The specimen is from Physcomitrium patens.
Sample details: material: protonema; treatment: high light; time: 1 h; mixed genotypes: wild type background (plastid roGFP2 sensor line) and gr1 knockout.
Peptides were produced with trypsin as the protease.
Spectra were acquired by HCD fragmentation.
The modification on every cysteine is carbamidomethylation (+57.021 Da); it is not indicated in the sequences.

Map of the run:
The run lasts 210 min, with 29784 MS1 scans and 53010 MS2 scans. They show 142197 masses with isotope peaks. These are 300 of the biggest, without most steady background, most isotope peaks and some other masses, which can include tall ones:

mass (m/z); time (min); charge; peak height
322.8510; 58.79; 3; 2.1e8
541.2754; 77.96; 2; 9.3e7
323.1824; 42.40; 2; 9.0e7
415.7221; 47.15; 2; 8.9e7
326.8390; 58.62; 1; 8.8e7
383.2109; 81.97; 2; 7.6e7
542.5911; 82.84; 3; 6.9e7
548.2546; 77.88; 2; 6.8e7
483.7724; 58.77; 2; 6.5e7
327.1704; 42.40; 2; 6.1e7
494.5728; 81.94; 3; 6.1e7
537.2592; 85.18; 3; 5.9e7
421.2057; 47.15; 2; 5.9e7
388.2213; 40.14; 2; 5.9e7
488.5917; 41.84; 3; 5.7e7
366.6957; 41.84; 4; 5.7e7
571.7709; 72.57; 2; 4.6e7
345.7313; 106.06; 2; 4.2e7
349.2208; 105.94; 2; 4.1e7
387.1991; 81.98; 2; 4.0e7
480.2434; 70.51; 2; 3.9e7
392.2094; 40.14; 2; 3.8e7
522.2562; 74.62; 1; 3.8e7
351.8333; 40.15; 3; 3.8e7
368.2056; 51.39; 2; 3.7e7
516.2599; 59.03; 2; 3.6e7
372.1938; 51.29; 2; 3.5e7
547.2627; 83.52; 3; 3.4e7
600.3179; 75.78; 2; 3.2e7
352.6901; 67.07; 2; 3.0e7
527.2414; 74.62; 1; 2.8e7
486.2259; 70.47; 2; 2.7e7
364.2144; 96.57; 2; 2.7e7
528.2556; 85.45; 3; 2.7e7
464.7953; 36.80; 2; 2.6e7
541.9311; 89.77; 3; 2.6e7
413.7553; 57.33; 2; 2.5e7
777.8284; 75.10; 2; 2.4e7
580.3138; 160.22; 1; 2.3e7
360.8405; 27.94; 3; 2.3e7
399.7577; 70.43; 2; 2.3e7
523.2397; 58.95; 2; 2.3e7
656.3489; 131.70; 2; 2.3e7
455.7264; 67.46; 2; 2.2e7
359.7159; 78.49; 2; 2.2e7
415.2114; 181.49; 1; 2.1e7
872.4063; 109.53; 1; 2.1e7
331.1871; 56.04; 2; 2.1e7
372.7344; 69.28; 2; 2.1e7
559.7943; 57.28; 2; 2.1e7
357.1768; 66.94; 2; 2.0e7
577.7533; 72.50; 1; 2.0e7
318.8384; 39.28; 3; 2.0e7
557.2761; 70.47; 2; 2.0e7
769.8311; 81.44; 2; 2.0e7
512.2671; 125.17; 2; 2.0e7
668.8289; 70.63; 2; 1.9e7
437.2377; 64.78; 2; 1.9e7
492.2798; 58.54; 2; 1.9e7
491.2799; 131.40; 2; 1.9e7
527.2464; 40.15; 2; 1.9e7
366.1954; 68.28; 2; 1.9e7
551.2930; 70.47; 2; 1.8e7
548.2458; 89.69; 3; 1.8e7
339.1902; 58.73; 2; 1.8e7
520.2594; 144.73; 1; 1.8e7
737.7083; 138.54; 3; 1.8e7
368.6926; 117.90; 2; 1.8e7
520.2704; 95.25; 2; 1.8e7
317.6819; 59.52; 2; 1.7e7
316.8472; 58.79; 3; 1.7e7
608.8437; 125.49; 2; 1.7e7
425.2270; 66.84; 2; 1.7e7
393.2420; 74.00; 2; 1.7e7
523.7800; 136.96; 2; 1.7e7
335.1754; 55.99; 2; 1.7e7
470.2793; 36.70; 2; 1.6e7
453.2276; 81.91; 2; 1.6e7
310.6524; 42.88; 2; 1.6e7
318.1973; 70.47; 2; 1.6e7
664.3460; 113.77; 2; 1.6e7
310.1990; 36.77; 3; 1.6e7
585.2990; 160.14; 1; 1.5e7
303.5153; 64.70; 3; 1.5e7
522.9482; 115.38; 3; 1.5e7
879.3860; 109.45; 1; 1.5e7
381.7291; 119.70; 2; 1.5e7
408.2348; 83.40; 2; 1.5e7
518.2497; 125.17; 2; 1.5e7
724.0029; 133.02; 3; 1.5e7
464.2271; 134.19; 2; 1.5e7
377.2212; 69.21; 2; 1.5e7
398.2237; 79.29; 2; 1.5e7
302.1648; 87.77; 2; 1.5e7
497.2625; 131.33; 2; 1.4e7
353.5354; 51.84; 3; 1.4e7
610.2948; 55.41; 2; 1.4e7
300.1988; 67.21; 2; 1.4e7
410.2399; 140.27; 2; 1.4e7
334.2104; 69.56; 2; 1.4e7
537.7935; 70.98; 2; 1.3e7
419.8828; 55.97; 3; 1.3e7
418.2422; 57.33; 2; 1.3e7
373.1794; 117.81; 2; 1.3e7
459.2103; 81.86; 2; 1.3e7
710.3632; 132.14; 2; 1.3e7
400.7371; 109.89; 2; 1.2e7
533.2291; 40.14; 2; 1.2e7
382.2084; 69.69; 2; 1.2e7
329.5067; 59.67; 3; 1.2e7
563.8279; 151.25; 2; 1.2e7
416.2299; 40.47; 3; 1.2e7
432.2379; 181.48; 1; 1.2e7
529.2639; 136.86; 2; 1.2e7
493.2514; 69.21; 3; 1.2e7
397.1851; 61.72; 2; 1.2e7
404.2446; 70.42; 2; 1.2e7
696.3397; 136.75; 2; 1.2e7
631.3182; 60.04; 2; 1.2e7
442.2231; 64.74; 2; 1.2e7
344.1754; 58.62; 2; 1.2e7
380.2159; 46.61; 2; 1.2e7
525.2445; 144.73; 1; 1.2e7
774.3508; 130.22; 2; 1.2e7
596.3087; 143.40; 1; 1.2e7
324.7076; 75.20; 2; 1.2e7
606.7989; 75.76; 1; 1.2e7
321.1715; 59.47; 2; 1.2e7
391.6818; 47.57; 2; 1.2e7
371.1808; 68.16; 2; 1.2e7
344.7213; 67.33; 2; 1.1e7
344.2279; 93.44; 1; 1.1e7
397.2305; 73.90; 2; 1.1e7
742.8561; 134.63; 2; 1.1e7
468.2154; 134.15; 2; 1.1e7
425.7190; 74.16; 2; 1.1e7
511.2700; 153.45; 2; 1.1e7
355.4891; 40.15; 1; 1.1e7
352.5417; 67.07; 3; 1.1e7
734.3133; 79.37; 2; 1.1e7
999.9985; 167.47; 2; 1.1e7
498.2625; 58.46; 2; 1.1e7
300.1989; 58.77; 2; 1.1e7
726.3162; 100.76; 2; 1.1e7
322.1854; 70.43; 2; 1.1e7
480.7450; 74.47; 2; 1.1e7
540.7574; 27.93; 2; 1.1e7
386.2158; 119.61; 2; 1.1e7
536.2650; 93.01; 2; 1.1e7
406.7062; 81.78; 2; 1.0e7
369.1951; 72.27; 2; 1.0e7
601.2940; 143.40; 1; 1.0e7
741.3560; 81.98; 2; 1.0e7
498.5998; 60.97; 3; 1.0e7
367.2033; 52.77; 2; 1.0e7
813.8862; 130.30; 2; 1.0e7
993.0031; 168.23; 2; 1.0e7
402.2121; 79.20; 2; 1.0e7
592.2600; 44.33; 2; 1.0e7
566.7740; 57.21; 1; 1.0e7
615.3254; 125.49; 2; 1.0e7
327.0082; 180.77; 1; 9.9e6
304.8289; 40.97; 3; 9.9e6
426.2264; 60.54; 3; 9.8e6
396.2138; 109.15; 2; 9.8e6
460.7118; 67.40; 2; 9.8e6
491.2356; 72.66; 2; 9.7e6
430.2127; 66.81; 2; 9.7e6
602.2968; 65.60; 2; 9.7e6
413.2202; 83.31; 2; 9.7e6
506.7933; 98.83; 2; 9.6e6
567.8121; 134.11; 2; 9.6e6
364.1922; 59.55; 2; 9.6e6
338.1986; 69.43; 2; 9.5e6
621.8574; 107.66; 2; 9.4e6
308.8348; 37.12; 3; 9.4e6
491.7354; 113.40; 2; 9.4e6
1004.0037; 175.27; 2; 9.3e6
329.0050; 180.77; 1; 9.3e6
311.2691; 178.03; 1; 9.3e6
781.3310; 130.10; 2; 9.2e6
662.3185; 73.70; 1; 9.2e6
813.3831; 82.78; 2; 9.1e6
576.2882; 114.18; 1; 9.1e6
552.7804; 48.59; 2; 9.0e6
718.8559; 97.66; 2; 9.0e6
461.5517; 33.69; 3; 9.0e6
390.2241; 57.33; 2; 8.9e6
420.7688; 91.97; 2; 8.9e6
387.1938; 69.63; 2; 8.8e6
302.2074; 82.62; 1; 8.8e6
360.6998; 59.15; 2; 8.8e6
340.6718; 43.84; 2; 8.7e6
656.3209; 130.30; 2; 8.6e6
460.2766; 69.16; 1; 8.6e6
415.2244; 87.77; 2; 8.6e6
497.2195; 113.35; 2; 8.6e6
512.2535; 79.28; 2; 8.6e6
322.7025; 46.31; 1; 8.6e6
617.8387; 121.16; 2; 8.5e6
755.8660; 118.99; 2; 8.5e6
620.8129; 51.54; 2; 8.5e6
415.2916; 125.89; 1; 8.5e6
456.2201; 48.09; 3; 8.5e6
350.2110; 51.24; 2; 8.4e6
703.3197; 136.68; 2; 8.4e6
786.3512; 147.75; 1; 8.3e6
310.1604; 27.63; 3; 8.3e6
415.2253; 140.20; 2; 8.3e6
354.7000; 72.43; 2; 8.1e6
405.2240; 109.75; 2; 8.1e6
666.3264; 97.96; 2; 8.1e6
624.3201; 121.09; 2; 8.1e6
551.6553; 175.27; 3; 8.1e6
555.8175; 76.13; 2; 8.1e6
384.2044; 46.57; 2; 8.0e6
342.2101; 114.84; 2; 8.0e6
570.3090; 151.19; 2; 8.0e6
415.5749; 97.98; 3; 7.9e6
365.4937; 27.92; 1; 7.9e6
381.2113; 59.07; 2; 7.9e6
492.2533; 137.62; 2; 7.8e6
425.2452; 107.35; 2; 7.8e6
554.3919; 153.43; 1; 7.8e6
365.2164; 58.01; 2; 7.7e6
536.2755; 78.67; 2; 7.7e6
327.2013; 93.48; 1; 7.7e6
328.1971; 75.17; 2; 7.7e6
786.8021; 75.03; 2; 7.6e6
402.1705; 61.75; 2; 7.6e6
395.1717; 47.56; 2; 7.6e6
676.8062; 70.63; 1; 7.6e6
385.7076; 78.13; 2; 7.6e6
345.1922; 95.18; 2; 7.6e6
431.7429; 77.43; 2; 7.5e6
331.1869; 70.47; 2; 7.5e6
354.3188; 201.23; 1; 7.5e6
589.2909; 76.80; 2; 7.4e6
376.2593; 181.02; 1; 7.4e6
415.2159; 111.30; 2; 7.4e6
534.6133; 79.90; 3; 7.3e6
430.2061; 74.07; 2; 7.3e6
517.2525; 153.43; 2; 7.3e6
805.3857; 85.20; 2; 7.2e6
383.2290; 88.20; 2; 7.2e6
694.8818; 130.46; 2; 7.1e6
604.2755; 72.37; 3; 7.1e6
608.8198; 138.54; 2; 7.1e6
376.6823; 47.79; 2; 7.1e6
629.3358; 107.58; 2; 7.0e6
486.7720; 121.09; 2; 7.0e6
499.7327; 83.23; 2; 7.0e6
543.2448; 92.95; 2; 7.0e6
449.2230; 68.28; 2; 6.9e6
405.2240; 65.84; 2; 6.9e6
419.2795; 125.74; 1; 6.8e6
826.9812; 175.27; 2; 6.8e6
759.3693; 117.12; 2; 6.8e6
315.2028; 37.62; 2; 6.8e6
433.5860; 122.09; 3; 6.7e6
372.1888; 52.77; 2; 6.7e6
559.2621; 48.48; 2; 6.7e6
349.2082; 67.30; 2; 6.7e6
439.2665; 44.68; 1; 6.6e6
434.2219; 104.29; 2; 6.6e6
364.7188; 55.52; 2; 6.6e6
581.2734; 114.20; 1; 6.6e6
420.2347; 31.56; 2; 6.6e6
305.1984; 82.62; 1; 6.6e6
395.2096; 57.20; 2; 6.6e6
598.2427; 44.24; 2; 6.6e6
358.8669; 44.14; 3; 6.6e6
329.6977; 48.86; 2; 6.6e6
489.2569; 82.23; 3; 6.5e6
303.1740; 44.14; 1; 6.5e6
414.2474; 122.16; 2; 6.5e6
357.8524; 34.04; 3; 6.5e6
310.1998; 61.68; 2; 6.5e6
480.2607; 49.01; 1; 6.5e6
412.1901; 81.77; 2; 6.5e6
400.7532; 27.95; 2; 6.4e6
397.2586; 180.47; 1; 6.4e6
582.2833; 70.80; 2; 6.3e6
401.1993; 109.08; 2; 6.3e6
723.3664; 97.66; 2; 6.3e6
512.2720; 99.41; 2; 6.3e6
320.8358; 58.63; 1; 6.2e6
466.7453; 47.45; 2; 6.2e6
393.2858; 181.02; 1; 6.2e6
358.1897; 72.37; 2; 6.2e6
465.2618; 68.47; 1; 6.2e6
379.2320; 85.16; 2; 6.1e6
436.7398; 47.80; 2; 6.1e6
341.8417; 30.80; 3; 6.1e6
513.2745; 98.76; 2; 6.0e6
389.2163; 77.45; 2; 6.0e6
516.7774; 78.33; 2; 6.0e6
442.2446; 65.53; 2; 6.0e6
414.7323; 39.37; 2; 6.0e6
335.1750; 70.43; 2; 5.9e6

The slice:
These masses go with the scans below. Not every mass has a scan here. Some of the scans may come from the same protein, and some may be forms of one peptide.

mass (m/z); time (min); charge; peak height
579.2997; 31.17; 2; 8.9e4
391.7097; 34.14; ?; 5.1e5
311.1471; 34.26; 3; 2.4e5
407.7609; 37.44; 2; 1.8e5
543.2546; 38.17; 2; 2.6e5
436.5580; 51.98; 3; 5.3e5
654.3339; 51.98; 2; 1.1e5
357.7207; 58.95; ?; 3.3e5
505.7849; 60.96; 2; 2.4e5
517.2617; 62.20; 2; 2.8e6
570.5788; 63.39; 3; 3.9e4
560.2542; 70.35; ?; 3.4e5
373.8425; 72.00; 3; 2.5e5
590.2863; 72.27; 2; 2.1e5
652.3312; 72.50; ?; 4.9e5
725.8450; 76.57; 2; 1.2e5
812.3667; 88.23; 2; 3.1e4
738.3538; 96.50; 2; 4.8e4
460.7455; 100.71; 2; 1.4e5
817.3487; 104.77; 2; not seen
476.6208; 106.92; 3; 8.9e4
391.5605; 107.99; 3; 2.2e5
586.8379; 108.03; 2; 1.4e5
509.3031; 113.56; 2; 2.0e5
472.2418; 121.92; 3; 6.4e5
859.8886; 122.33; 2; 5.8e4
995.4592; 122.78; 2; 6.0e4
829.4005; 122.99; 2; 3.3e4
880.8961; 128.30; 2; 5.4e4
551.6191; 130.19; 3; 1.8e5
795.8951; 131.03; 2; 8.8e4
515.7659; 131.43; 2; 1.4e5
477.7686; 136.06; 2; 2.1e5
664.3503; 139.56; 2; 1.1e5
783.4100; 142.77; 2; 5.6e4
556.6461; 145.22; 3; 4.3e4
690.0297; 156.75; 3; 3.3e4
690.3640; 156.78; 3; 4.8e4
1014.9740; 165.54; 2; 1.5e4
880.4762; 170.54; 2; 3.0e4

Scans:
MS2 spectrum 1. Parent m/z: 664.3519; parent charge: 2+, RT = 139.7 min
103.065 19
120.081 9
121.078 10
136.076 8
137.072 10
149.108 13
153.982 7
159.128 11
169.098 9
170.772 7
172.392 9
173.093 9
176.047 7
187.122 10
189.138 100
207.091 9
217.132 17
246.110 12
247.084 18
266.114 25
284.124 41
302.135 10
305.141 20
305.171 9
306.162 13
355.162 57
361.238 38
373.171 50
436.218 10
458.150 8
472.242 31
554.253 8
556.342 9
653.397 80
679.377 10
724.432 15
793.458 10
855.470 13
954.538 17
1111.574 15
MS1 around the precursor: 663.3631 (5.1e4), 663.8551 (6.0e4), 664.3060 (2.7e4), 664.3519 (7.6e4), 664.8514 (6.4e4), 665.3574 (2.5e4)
Hits: unidentified

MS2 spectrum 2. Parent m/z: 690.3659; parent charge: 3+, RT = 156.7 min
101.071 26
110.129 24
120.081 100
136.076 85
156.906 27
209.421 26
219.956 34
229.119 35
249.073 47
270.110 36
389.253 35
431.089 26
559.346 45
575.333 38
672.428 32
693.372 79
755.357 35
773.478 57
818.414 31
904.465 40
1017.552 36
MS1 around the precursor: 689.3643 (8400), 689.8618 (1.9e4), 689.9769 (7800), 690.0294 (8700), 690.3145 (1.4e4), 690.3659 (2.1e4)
Hits: {"DPQRPVPGDEGFTIGELLK selected as M+1": 0.60}
Fragment annotation: 120.081 [imm(F)]; 693.372 [b6+]; 773.478 [y7+]; 559.346 [y5+]; 270.110 [int PGD]; 755.357 [b14++]; 672.428 [y6+]; 101.071 [imm(Q)]

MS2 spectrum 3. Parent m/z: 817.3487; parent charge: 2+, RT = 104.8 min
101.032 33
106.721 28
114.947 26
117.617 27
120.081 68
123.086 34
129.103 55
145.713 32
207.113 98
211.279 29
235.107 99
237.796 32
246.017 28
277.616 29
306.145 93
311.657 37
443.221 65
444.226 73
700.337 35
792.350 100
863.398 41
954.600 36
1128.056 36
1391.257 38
Hits: {"SFAFDSDAPGAGM[Oxidation]SEK selected as M+1": 0.90}
Fragment annotation: 792.350 [y8+]; 235.107 [b2+]; 207.113 [a2+]; 306.145 [b3+]; 120.081 [imm(F)]; 129.103 [y1-H2O+]; 863.398 [y9+]

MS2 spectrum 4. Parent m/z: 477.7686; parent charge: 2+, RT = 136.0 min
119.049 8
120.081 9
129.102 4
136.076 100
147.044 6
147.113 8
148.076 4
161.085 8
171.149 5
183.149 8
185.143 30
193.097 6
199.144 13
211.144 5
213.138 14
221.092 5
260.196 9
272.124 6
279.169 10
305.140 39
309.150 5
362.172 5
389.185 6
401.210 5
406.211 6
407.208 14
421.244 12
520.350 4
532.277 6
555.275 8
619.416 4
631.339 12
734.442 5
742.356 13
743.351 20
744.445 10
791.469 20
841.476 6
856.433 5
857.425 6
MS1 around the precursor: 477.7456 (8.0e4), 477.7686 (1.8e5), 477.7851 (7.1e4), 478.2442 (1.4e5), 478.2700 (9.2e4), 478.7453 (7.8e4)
Hits: {"YGDVFLLK": 0.99}
Fragment annotation: 136.076 [imm(Y)]; 791.469 [y7+]; 120.081 [imm(F)]; 260.196 [y2+]; 147.113 [y1+]; 272.124 [int GDV]; 193.097 [a2+]; 221.092 [b2+]; 362.172 [int DVF]; 734.442 [y6+]; 619.416 [y5+]; 520.350 [y4+]; 129.102 [y1-H2O+]

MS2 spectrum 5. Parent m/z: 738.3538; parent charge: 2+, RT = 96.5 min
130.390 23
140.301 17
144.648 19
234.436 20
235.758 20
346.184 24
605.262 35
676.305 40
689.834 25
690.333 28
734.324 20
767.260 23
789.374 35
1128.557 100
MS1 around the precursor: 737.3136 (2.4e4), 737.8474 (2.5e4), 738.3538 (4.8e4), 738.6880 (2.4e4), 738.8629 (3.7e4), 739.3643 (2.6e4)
Hits: {"VTM[Oxidation]PELLASGDGNR": 0.85}
Fragment annotation: 1128.557 [y11+]; 676.305 [y7+]; 789.374 [y8+]; 605.262 [y6+]; 346.184 [y3+]

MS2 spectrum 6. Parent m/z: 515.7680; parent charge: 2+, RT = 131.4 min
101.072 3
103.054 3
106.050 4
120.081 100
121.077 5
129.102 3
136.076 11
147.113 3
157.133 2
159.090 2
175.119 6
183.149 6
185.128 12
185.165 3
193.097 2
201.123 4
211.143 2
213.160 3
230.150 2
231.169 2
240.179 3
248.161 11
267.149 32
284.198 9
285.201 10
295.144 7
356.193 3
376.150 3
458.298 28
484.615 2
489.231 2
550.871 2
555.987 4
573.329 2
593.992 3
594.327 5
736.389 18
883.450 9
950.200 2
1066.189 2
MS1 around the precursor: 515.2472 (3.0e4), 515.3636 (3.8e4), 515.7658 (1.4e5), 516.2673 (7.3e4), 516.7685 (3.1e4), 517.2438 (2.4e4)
Hits: {"FFYDPITK": 0.99}
Fragment annotation: 120.081 [imm(F)]; 267.149 [a2+]; 458.298 [y4+]; 736.389 [y6+]; 248.161 [y2+]; 136.076 [imm(Y)]; 883.450 [y7+]; 295.144 [b2+]; 183.149 [int PI-CO]; 129.102 [y1-H2O+]; 376.150 [int YDP]; 147.113 [y1+]; 573.329 [y5+]; 211.143 [int PI]; 230.150 [y2-H2O+]; 489.231 [int YDPI]

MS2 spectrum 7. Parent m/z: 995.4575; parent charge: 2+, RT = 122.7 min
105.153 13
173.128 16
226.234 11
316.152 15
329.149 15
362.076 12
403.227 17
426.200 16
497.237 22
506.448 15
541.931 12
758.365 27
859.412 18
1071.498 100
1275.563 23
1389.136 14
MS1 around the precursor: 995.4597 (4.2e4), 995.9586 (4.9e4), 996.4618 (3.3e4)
Hits: {"SIDAGAAEGFPDTPEEAANK": 0.90}
Fragment annotation: 1071.498 [y10+]; 758.365 [y7+]; 1275.563 [y12+]; 497.237 [b6-H2O+]; 859.412 [y8+]; 403.227 [y4+]; 426.200 [b5-H2O+]; 173.128 [a2+]; 316.152 [b3+]

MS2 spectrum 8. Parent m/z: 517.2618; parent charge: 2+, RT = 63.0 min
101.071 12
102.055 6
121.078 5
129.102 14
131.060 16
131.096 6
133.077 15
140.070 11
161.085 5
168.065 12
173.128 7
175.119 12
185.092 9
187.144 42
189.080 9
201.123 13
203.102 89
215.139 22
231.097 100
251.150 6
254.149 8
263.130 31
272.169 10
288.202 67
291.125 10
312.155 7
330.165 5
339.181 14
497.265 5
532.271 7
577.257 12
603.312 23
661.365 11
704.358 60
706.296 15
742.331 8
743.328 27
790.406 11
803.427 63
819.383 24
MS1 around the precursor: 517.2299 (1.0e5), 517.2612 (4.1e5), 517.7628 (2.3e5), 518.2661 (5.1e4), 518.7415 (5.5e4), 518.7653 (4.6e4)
Hits: {"TEVTAEDIR": 0.99}
Fragment annotation: 231.097 [b2+]; 203.102 [a2+]; 288.202 [y2+]; 803.427 [y7+]; 704.358 [y6+]; 603.312 [y5+]; 201.123 [int VT]; 175.119 [y1+]; 532.271 [y4+]; 312.155 [b3-H2O+]; 173.128 [int VT-CO]; 102.055 [imm(E)]; 330.165 [b3+]

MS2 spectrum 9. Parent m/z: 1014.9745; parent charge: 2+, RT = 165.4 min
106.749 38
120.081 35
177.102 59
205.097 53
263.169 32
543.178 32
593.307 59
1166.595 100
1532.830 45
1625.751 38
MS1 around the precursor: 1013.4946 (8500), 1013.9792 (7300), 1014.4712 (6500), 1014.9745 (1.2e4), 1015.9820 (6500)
Hits: {"GFEAGGQDTPSIFEPWYK": 0.60}
Fragment annotation: 1166.595 [y9+]; 593.307 [y4+]; 177.102 [a2+]; 205.097 [b2+]; 120.081 [imm(F)]

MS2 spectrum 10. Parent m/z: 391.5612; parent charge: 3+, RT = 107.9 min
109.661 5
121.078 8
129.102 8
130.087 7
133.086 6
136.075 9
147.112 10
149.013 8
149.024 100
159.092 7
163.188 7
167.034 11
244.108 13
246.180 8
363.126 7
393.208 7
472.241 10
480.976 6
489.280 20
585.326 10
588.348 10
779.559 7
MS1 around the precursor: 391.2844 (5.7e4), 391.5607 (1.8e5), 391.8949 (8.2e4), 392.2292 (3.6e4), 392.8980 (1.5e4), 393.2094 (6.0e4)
Hits: {"KVDEIVGWVK": 0.99}
Fragment annotation: 489.280 [y4+]; 588.348 [y5+]; 147.112 [y1+]; 472.241 [b4+]; 585.326 [b5+]; 246.180 [y2+]; 129.102 [y1-H2O+]; 159.092 [imm(W)]; 130.087 [y1-NH3+]

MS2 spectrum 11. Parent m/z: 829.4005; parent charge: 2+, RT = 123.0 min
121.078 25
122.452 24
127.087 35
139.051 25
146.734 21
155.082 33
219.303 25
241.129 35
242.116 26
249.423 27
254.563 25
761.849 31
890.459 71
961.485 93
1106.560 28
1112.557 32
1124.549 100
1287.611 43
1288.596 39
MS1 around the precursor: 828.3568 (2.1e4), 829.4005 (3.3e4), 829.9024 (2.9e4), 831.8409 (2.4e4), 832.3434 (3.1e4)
Hits: {"GPSQYYATVDLGETR selected as M+1": 0.90}
Fragment annotation: 1124.549 [y10+]; 961.485 [y9+]; 890.459 [y8+]; 1287.611 [y11+]; 127.087 [a2+]; 155.082 [b2+]; 1106.560 [y10-H2O+]; 242.116 [b3+]

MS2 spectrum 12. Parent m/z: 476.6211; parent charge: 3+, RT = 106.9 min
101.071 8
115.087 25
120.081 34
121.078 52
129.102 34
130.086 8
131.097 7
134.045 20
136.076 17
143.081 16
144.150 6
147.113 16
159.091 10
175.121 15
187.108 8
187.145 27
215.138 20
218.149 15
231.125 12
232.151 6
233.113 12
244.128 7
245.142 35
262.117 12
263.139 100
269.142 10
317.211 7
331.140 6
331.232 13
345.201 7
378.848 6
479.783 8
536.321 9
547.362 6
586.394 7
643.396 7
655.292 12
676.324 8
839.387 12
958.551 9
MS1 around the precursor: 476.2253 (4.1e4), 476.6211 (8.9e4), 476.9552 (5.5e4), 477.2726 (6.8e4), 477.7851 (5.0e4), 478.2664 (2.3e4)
Hits: {"AATLLKDEGVVLAK": 0.99}
Fragment annotation: 129.102 [y1-H2O+]; 115.087 [a2+]; 143.081 [b2+]; 147.113 [y1+]; 218.149 [y2+]; 331.232 [y3+]; 958.551 [y9+]; 536.321 [y10++]; 130.086 [y1-NH3+]; 479.783 [y9++]; 586.394 [y6+]; 643.396 [y12++]; 244.128 [b3+]

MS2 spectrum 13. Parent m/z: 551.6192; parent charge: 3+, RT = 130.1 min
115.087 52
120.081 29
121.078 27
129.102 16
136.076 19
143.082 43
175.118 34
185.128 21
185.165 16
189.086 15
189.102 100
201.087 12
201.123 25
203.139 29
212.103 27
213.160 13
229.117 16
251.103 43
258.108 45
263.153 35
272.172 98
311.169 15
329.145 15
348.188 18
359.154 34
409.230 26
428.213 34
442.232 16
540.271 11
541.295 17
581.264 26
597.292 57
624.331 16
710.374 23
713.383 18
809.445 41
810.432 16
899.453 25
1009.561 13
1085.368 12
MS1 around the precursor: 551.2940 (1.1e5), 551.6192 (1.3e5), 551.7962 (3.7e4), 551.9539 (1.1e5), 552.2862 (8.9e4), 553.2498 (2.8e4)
Hits: {"AADTGVESIVIGMPHR": 0.99}
Fragment annotation: 597.292 [y5+]; 115.087 [a2+]; 258.108 [b3+]; 143.082 [b2+]; 809.445 [y7+]; 175.118 [y1+]; 359.154 [b4+]; 409.230 [y3+]; 710.374 [y6+]; 1009.561 [y9+]; 540.271 [y4+]

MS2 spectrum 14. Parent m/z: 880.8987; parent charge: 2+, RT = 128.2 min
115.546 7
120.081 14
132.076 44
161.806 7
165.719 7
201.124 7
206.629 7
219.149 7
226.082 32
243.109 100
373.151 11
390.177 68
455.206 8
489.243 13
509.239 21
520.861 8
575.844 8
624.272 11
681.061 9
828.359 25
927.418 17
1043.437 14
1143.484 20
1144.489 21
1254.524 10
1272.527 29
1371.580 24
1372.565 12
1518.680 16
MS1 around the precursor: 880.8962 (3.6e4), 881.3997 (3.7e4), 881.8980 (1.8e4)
Hits: {"NQFVETDVGFDTTCK": 0.99}
Fragment annotation: 243.109 [b2+]; 390.177 [b3+]; 226.082 [b2-NH3+]; 1272.527 [y11+]; 828.359 [y7+]; 1144.489 [y10+ M+1]; 509.239 [y4+]; 1143.484 [y10+]; 927.418 [y8+]; 1518.680 [y13+]; 120.081 [imm(F)]; 489.243 [b4+]; 624.272 [y5+]; 373.151 [b3-NH3+]; 1254.524 [y11-H2O+]; 455.206 [y8-H2O++]

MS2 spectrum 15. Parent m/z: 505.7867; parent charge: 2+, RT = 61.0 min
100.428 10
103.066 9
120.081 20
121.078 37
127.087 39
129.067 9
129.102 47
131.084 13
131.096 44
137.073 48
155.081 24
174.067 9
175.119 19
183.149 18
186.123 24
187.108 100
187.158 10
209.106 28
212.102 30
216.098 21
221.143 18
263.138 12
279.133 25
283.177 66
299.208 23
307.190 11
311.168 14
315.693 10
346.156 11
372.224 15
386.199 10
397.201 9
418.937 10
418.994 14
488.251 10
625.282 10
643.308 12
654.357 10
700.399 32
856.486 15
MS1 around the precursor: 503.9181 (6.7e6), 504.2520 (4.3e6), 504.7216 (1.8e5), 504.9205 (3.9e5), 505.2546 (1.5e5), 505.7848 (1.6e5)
Hits: {"GPGVSQIGKPA": 0.99}
Fragment annotation: 187.108 [y2+]; 283.177 [a4+]; 137.073 [b2-H2O+]; 127.087 [a2+]; 700.399 [y7+]; 212.102 [b3+]; 155.081 [b2+]; 299.208 [int IGK]; 372.224 [y4+]; 856.486 [y9+]; 311.168 [b4+]; 307.190 [y6++]; 386.199 [int SQIG]

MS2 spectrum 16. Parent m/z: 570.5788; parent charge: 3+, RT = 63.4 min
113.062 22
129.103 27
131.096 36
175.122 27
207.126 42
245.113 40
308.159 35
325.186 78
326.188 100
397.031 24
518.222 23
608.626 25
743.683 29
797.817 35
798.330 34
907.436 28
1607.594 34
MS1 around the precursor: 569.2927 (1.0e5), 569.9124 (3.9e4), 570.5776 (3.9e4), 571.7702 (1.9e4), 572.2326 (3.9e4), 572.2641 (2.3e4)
Hits: no peptide assigned

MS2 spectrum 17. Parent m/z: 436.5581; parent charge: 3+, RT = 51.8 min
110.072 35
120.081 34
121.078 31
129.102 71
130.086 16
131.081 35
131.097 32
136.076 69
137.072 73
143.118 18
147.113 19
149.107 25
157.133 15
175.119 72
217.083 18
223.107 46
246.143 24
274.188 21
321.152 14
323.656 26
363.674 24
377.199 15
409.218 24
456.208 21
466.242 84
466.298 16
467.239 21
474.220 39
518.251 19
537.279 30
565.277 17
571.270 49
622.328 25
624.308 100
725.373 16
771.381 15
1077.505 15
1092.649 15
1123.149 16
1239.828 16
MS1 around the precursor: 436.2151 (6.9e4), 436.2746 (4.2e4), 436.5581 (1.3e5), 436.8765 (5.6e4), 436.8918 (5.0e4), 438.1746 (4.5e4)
Hits: {"KSEEPISAGAYR": 0.99}
Fragment annotation: 624.308 [y6+]; 466.242 [y4+]; 175.119 [y1+]; 136.076 [imm(Y)]; 571.270 [b5+]; 474.220 [b4+]; 537.279 [y5+]; 409.218 [y3+]; 456.208 [b4-H2O+]; 217.083 [int SE]; 771.381 [b7+]; 377.199 [b7-H2O++]; 321.152 [y2-NH3+]

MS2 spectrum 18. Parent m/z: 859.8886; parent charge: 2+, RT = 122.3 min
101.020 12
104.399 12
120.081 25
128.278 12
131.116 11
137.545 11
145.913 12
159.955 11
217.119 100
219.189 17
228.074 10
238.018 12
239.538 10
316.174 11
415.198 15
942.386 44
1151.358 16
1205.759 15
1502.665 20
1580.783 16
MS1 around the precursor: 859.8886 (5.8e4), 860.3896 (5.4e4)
Hits: {"FGHNEIDEPSFTQPT": 0.60}
Fragment annotation: 217.119 [y2+]; 942.386 [b8+]; 120.081 [imm(F)]; 1502.665 [b13+]

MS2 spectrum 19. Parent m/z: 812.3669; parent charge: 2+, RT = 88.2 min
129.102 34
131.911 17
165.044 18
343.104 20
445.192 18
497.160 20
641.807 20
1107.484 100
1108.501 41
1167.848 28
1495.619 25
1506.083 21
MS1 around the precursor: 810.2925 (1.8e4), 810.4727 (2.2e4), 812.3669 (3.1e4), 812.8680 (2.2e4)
Hits: {"KDLCPECDGAGFVR": 0.60}
Fragment annotation: 1107.484 [y10+]; 1495.619 [y13+]

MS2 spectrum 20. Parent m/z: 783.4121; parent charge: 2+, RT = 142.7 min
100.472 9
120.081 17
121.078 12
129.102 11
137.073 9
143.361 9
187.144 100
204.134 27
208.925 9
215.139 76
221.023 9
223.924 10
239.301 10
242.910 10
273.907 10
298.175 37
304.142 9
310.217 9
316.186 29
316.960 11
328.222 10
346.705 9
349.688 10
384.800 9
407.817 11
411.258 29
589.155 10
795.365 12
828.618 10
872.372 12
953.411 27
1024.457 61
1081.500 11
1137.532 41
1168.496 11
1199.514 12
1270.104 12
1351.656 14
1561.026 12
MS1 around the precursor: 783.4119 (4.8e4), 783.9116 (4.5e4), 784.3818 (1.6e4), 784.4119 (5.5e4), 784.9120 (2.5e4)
Hits: {"TITLLAEDNDYIGK": 0.90}
Fragment annotation: 187.144 [a2+]; 215.139 [b2+]; 1024.457 [y9+]; 1137.532 [y10+]; 298.175 [b3-H2O+]; 316.186 [b3+]; 411.258 [b4-H2O+]; 953.411 [y8+]; 204.134 [y2+]; 1351.656 [y12+]; 129.102 [y1-H2O+]; 328.222 [int ITL]

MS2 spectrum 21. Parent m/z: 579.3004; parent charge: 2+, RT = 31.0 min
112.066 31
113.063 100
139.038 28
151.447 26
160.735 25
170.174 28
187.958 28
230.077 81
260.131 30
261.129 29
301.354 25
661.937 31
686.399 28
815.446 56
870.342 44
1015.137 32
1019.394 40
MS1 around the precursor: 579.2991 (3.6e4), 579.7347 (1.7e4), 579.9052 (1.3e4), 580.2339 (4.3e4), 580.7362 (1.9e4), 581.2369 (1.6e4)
Hits: {"DNIETQRPGK": 0.85}
Fragment annotation: 230.077 [b2+]; 815.446 [y7+]; 686.399 [y6+]

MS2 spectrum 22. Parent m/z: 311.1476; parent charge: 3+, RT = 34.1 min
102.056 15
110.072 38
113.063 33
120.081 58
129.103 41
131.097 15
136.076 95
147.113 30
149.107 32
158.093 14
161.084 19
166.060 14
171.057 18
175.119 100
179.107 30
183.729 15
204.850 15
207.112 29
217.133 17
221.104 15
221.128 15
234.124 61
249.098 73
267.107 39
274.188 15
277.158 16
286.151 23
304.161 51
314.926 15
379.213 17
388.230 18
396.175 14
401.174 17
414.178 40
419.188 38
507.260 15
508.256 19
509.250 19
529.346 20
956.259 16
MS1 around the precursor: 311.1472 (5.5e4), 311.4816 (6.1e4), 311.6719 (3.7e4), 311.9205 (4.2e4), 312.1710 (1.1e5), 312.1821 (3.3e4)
Hits: {"EHFVDER": 0.80}
Fragment annotation: 175.119 [y1+]; 249.098 [b2-H2O+]; 120.081 [imm(F)]; 304.161 [y2+]; 414.178 [b3+]; 267.107 [b2+]; 110.072 [imm(H)]; 419.188 [y3+]; 286.151 [y2-H2O+]; 401.174 [y3-H2O+]; 102.056 [a1+]; 158.093 [y1-NH3+]

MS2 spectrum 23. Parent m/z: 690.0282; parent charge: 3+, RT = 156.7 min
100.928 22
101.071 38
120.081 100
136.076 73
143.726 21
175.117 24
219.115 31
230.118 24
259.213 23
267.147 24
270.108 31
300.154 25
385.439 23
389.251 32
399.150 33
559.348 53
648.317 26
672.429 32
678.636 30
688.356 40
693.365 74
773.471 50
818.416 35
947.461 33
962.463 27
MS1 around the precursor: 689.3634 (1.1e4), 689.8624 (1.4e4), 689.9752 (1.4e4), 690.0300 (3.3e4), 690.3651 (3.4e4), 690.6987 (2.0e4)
Hits: {"DPQRPVPGDEGFTIGELLK": 0.90}
Fragment annotation: 120.081 [imm(F)]; 693.365 [b6+]; 559.348 [y5+]; 773.471 [y7+]; 688.356 [y13++]; 101.071 [imm(Q)]; 399.150 [int PGDE]; 672.429 [y6+]; 270.108 [int PGD]; 962.463 [b9+]; 300.154 [int IGE]

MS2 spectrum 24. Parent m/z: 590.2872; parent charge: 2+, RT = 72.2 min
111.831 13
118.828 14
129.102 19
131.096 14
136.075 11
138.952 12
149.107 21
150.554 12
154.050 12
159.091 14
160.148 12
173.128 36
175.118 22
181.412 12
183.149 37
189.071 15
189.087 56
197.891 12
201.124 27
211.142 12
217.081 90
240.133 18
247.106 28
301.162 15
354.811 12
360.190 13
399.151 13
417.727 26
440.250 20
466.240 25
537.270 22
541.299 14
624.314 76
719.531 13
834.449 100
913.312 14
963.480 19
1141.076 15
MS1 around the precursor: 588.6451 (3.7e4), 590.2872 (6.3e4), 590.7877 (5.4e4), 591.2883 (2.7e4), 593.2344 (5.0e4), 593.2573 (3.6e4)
Compared with scan 17, the neutral mass is about 128.09 Da lighter. The peaks in common include that scan's y1+, y4+, y5+ and y6+.
Hits: {"SEEPISAGAYR": 0.99}
Fragment annotation: 834.449 [y8+]; 217.081 [b2+]; 624.314 [y6+]; 189.087 [a2+]; 183.149 [int PI-CO]; 173.128 [int IS-CO]; 201.124 [int IS]; 417.727 [y8++]; 466.240 [y4+]; 537.270 [y5+]; 175.118 [y1+]; 963.480 [y9+]; 360.190 [y7-H2O++]; 211.142 [int PI]; 136.075 [imm(Y)]

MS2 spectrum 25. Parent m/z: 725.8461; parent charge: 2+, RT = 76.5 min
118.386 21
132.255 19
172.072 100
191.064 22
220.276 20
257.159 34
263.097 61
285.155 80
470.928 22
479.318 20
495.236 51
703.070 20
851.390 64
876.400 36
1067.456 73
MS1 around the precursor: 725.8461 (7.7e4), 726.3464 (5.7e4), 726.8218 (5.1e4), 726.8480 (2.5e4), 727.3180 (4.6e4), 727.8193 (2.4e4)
Hits: {"GNLVSEPDTYNNK": 0.90}
Fragment annotation: 172.072 [b2+]; 285.155 [b3+]; 1067.456 [y9+]; 851.390 [y7+]; 257.159 [a3+]

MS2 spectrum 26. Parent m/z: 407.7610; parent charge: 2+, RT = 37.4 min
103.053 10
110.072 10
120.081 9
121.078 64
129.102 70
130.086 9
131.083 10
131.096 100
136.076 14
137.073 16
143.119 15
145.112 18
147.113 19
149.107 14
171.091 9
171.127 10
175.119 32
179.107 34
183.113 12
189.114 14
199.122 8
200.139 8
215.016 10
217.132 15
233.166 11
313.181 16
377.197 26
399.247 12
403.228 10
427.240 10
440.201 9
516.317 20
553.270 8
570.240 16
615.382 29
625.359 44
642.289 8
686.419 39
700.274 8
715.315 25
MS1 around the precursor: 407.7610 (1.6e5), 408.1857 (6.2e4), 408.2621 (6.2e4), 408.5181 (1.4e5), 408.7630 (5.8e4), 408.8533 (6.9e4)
Hits: {"KAVILDR": 0.98}
Fragment annotation: 686.419 [y6+]; 175.119 [y1+]; 615.382 [y5+]; 516.317 [y4+]; 399.247 [precursor-NH3++]; 183.113 [b2-NH3+]; 403.228 [y3+]; 200.139 [b2+]

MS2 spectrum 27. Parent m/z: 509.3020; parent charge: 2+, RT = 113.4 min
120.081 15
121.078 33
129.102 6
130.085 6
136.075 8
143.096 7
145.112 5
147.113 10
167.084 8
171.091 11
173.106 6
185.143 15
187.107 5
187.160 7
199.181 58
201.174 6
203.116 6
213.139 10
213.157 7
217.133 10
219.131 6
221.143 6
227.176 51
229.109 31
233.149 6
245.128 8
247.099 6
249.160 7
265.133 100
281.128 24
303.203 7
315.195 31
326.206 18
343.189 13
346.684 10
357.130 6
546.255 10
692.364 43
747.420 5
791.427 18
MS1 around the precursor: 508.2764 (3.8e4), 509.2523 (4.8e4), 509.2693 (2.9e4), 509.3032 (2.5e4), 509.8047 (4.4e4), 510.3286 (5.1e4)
Hits: {"ILVPYEGVK": 0.95}
Fragment annotation: 199.181 [a2+]; 227.176 [b2+]; 692.364 [y6+]; 791.427 [y7+]; 346.684 [y6++]; 546.255 [int PYEGV]; 147.113 [y1+]; 136.075 [imm(Y)]; 303.203 [y3+]; 129.102 [y1-H2O+]; 130.085 [y1-NH3+]

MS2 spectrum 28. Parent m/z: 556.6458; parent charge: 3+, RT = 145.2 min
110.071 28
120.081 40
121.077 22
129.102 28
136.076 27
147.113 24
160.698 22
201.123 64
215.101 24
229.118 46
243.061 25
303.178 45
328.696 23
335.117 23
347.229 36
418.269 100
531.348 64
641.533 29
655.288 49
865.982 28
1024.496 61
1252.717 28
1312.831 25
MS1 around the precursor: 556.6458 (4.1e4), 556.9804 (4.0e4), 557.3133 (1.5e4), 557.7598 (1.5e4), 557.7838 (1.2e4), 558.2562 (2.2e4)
Hits: {"LLHTITDDDLIASLK": 0.90}
Fragment annotation: 418.269 [y4+]; 201.123 [y4-NH3++]; 531.348 [y5+]; 1024.496 [b9+]; 229.118 [int DL]; 347.229 [y3+]; 129.102 [y1-H2O+]; 110.071 [imm(H)]; 147.113 [y1+]

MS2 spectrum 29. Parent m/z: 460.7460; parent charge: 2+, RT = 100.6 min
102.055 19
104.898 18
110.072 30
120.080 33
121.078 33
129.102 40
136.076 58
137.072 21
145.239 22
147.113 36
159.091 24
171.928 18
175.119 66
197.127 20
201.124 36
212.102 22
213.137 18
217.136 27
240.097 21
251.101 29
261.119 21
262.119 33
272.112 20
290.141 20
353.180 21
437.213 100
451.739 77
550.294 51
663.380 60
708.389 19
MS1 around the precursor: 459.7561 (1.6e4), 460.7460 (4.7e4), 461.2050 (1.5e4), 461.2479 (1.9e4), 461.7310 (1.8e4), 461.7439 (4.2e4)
Hits: {"QELIFDR": 0.95}
Fragment annotation: 437.213 [y3+]; 451.739 [precursor-H2O++]; 175.119 [y1+]; 663.380 [y5+]; 550.294 [y4+]; 120.080 [imm(F)]; 353.180 [b3-H2O+]; 240.097 [b2-H2O+]; 290.141 [y2+]; 102.055 [imm(E)]

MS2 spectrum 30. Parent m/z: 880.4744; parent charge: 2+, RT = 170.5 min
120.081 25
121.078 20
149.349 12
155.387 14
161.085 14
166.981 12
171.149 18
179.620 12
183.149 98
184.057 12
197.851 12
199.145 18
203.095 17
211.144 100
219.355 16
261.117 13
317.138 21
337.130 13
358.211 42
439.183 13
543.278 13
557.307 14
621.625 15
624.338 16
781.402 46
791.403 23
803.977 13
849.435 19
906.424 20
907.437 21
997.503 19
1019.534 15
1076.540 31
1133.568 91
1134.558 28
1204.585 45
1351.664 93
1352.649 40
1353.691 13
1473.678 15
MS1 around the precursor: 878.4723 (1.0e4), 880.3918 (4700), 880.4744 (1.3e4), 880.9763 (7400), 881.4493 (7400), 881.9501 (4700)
Hits: {"VVPIFAGGLDFSGPVER": 0.99}
Fragment annotation: 211.144 [int PI]; 183.149 [int PI-CO]; 1351.664 [y13+]; 1133.568 [y11+]; 781.402 [y15++]; 1204.585 [y12+]; 358.211 [int PIF]; 1076.540 [y10+]; 120.081 [imm(F)]; 791.403 [y7+]; 906.424 [y8+]; 199.145 [b2+]; 171.149 [a2+]; 1019.534 [y9+]; 557.307 [y5+]

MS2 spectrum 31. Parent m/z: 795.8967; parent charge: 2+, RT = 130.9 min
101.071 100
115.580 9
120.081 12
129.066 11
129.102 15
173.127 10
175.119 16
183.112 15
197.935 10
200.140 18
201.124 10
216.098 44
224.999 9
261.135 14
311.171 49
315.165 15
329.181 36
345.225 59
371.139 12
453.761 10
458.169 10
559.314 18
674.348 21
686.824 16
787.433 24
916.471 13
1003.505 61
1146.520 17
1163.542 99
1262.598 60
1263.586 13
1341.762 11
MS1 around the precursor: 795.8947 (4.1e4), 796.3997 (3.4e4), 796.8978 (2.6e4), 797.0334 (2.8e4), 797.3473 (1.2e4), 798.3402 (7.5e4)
Hits: {"ISQVCSELDVDGLR": 0.99}
Fragment annotation: 101.071 [imm(Q)]; 1163.542 [y10+]; 1003.505 [y9+]; 1262.598 [y11+]; 345.225 [y3+]; 311.171 [b3-H2O+]; 216.098 [int SQ]; 329.181 [b3+]; 787.433 [y7+]; 674.348 [y6+]; 559.314 [y5+]; 1146.520 [y10-NH3+]; 686.824 [y12-H2O++]; 175.119 [y1+]; 183.112 [b2-H2O+]; 315.165 [int SQV]; 916.471 [y8+]; 201.124 [b2+]; 173.127 [a2+]

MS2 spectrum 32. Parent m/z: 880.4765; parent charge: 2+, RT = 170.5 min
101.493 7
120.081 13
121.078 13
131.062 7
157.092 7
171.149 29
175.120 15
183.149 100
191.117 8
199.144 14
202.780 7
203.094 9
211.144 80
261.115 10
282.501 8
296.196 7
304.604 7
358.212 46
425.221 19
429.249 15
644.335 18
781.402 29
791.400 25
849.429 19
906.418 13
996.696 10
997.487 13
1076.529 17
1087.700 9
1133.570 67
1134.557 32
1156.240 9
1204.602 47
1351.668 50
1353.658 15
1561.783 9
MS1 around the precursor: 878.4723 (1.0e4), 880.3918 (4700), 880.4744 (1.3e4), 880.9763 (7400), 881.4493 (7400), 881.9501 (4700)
The same precursor as scan 30 and at about the same time. Shared peaks include that scan's b2+, y7+, y8+, y10+, y11+, y12+, y13+ and y15++.
Hits: {"VVPIFAGGLDFSGPVER": 0.99}
Fragment annotation: 183.149 [int PI-CO]; 211.144 [int PI]; 1133.570 [y11+]; 1351.668 [y13+]; 1204.602 [y12+]; 358.212 [int PIF]; 781.402 [y15++]; 171.149 [a2+]; 791.400 [y7+]; 644.335 [y6+]; 1076.529 [y10+]; 175.120 [y1+]; 429.249 [int PIFA]; 199.144 [b2+]; 906.418 [y8+]; 120.081 [imm(F)]; 1561.783 [y15+]; 296.196 [b3+]

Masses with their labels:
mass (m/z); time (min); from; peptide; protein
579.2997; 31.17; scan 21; DNIETQRPGK; 2-oxoglutarate dehydrogenase, mitochondrial (A0A2K1IIE6)
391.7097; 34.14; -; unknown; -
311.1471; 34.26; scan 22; EHFVDER (uncertain); trans-cinnamate 4-monooxygenase (A0A2K1KPH8), if the peptide is right
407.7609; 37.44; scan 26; KAVILDR; 2-oxoglutarate dehydrogenase, mitochondrial (A0A2K1IIE6)
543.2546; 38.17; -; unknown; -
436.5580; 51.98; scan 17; KSEEPISAGAYR; Protein disulfide-isomerase (Q8LSK4)
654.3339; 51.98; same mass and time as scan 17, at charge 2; KSEEPISAGAYR; Protein disulfide-isomerase (Q8LSK4)
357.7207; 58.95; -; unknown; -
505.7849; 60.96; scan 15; GPGVSQIGKPA; Probable ATP-dependent 6-phosphofructokinase (A9T573)
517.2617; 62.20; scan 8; TEVTAEDIR; Mg-protoporphyrin IX chelatase (A0A2K1JXH1)
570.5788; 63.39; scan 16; unknown; -
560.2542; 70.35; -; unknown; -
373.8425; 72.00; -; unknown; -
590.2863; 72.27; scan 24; SEEPISAGAYR; Protein disulfide-isomerase (Q8LSK4)
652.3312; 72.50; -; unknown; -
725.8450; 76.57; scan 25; GNLVSEPDTYNNK; trans-cinnamate 4-monooxygenase (A0A2K1KPH8)
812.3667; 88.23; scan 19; KDLCPECDGAGFVR (uncertain); CR-type domain-containing protein (A0A2K1JL20), if the peptide is right
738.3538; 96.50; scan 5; VTM[Oxidation]PELLASGDGNR; Nucleotidyl transferase domain-containing protein (A9RGJ6)
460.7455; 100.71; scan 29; QELIFDR; DUF6817 domain-containing protein (A9SDI0)
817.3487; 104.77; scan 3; SFAFDSDAPGAGM[Oxidation]SEK selected as M+1; magnesium chelatase (A0A2K1JYZ2)
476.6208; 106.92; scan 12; AATLLKDEGVVLAK; Protein disulfide-isomerase (Q8LSK4)
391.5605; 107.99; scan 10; KVDEIVGWVK; Protein disulfide-isomerase (Q8LSK4)
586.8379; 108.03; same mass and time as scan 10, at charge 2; KVDEIVGWVK; Protein disulfide-isomerase (Q8LSK4)
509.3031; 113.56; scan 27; ILVPYEGVK; Ammonium transporter (A9RX74)
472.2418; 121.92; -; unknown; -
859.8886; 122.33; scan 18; FGHNEIDEPSFTQPT (uncertain); 2-oxoglutarate dehydrogenase, mitochondrial (A0A2K1IIE6), if the peptide is right
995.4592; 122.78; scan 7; SIDAGAAEGFPDTPEEAANK; Phospholipase D (A0A2K1IV70)
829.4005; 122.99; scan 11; GPSQYYATVDLGETR selected as M+1; Phospholipase D (A0A2K1IV70)
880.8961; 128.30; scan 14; NQFVETDVGFDTTCK; Probable ATP-dependent 6-phosphofructokinase (A9T573)
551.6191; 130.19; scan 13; AADTGVESIVIGMPHR; 2-oxoglutarate dehydrogenase, mitochondrial (A0A2K1IIE6)
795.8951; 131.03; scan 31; ISQVCSELDVDGLR; Mg-protoporphyrin IX chelatase (A0A2K1JXH1)
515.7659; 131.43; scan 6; FFYDPITK; magnesium chelatase (A0A2K1JYZ2)
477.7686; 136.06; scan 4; YGDVFLLK; trans-cinnamate 4-monooxygenase (A0A2K1KPH8)
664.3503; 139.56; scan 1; unknown; -
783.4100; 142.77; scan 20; TITLLAEDNDYIGK; Probable ATP-dependent 6-phosphofructokinase (A9T573)
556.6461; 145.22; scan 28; LLHTITDDDLIASLK; DUF6817 domain-containing protein (A9SDI0)
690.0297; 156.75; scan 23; DPQRPVPGDEGFTIGELLK; Phospholipase D (A0A2K1IV70)
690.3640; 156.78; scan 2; DPQRPVPGDEGFTIGELLK selected as M+1 (uncertain); Phospholipase D (A0A2K1IV70), if the peptide is right
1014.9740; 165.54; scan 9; GFEAGGQDTPSIFEPWYK (uncertain); non-reducing end alpha-L-arabinofuranosidase (A0A2K1J833), if the peptide is right
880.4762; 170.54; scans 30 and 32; VVPIFAGGLDFSGPVER; magnesium chelatase (A0A2K1JYZ2)

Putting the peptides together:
- Scans 3, 6, 30 and 32: 3 peptides of magnesium chelatase (LOC112287734, A0A2K1JYZ2). These scans cover residues 394-418 and 1217-1232 of its 1420 residues.
- Scans 4 and 25: 2 peptides of trans-cinnamate 4-monooxygenase (LOC112281483, A0A2K1KPH8). These scans cover residues 77-84 and 355-367 of its 517 residues. Scan 22 may belong here too.
- Scans 7, 11 and 23: 3 peptides of Phospholipase D (LOC112273281, A0A2K1IV70). These scans cover residues 50-64, 247-265 and 472-491 of its 810 residues. Scan 2 may belong here too.
- Scans 8 and 31: 2 peptides of Mg-protoporphyrin IX chelatase (LOC112287731, A0A2K1JXH1). These scans cover residues 354-367 and 386-394 of its 431 residues.
- Scans 10, 12, 17 and 24: 4 peptides of Protein disulfide-isomerase (LOC112288618, Q8LSK4). These scans cover residues 69-82, 119-128 and 446-457 of its 524 residues.
- Scans 13, 21 and 26: 3 peptides of 2-oxoglutarate dehydrogenase, mitochondrial (LOC112275989, A0A2K1IIE6). These scans cover residues 244-253, 259-265 and 305-320 of its 1043 residues. Scan 18 may belong here too.
- Scans 14, 15 and 20: 3 peptides of Probable ATP-dependent 6-phosphofructokinase (LOC112274296, A9T573). These scans cover residues 219-233, 492-502 and 548-561 of its 613 residues.
- Scans 28 and 29: 2 peptides of DUF6817 domain-containing protein (LOC112294679, A9SDI0). These scans cover residues 124-145 of its 417 residues.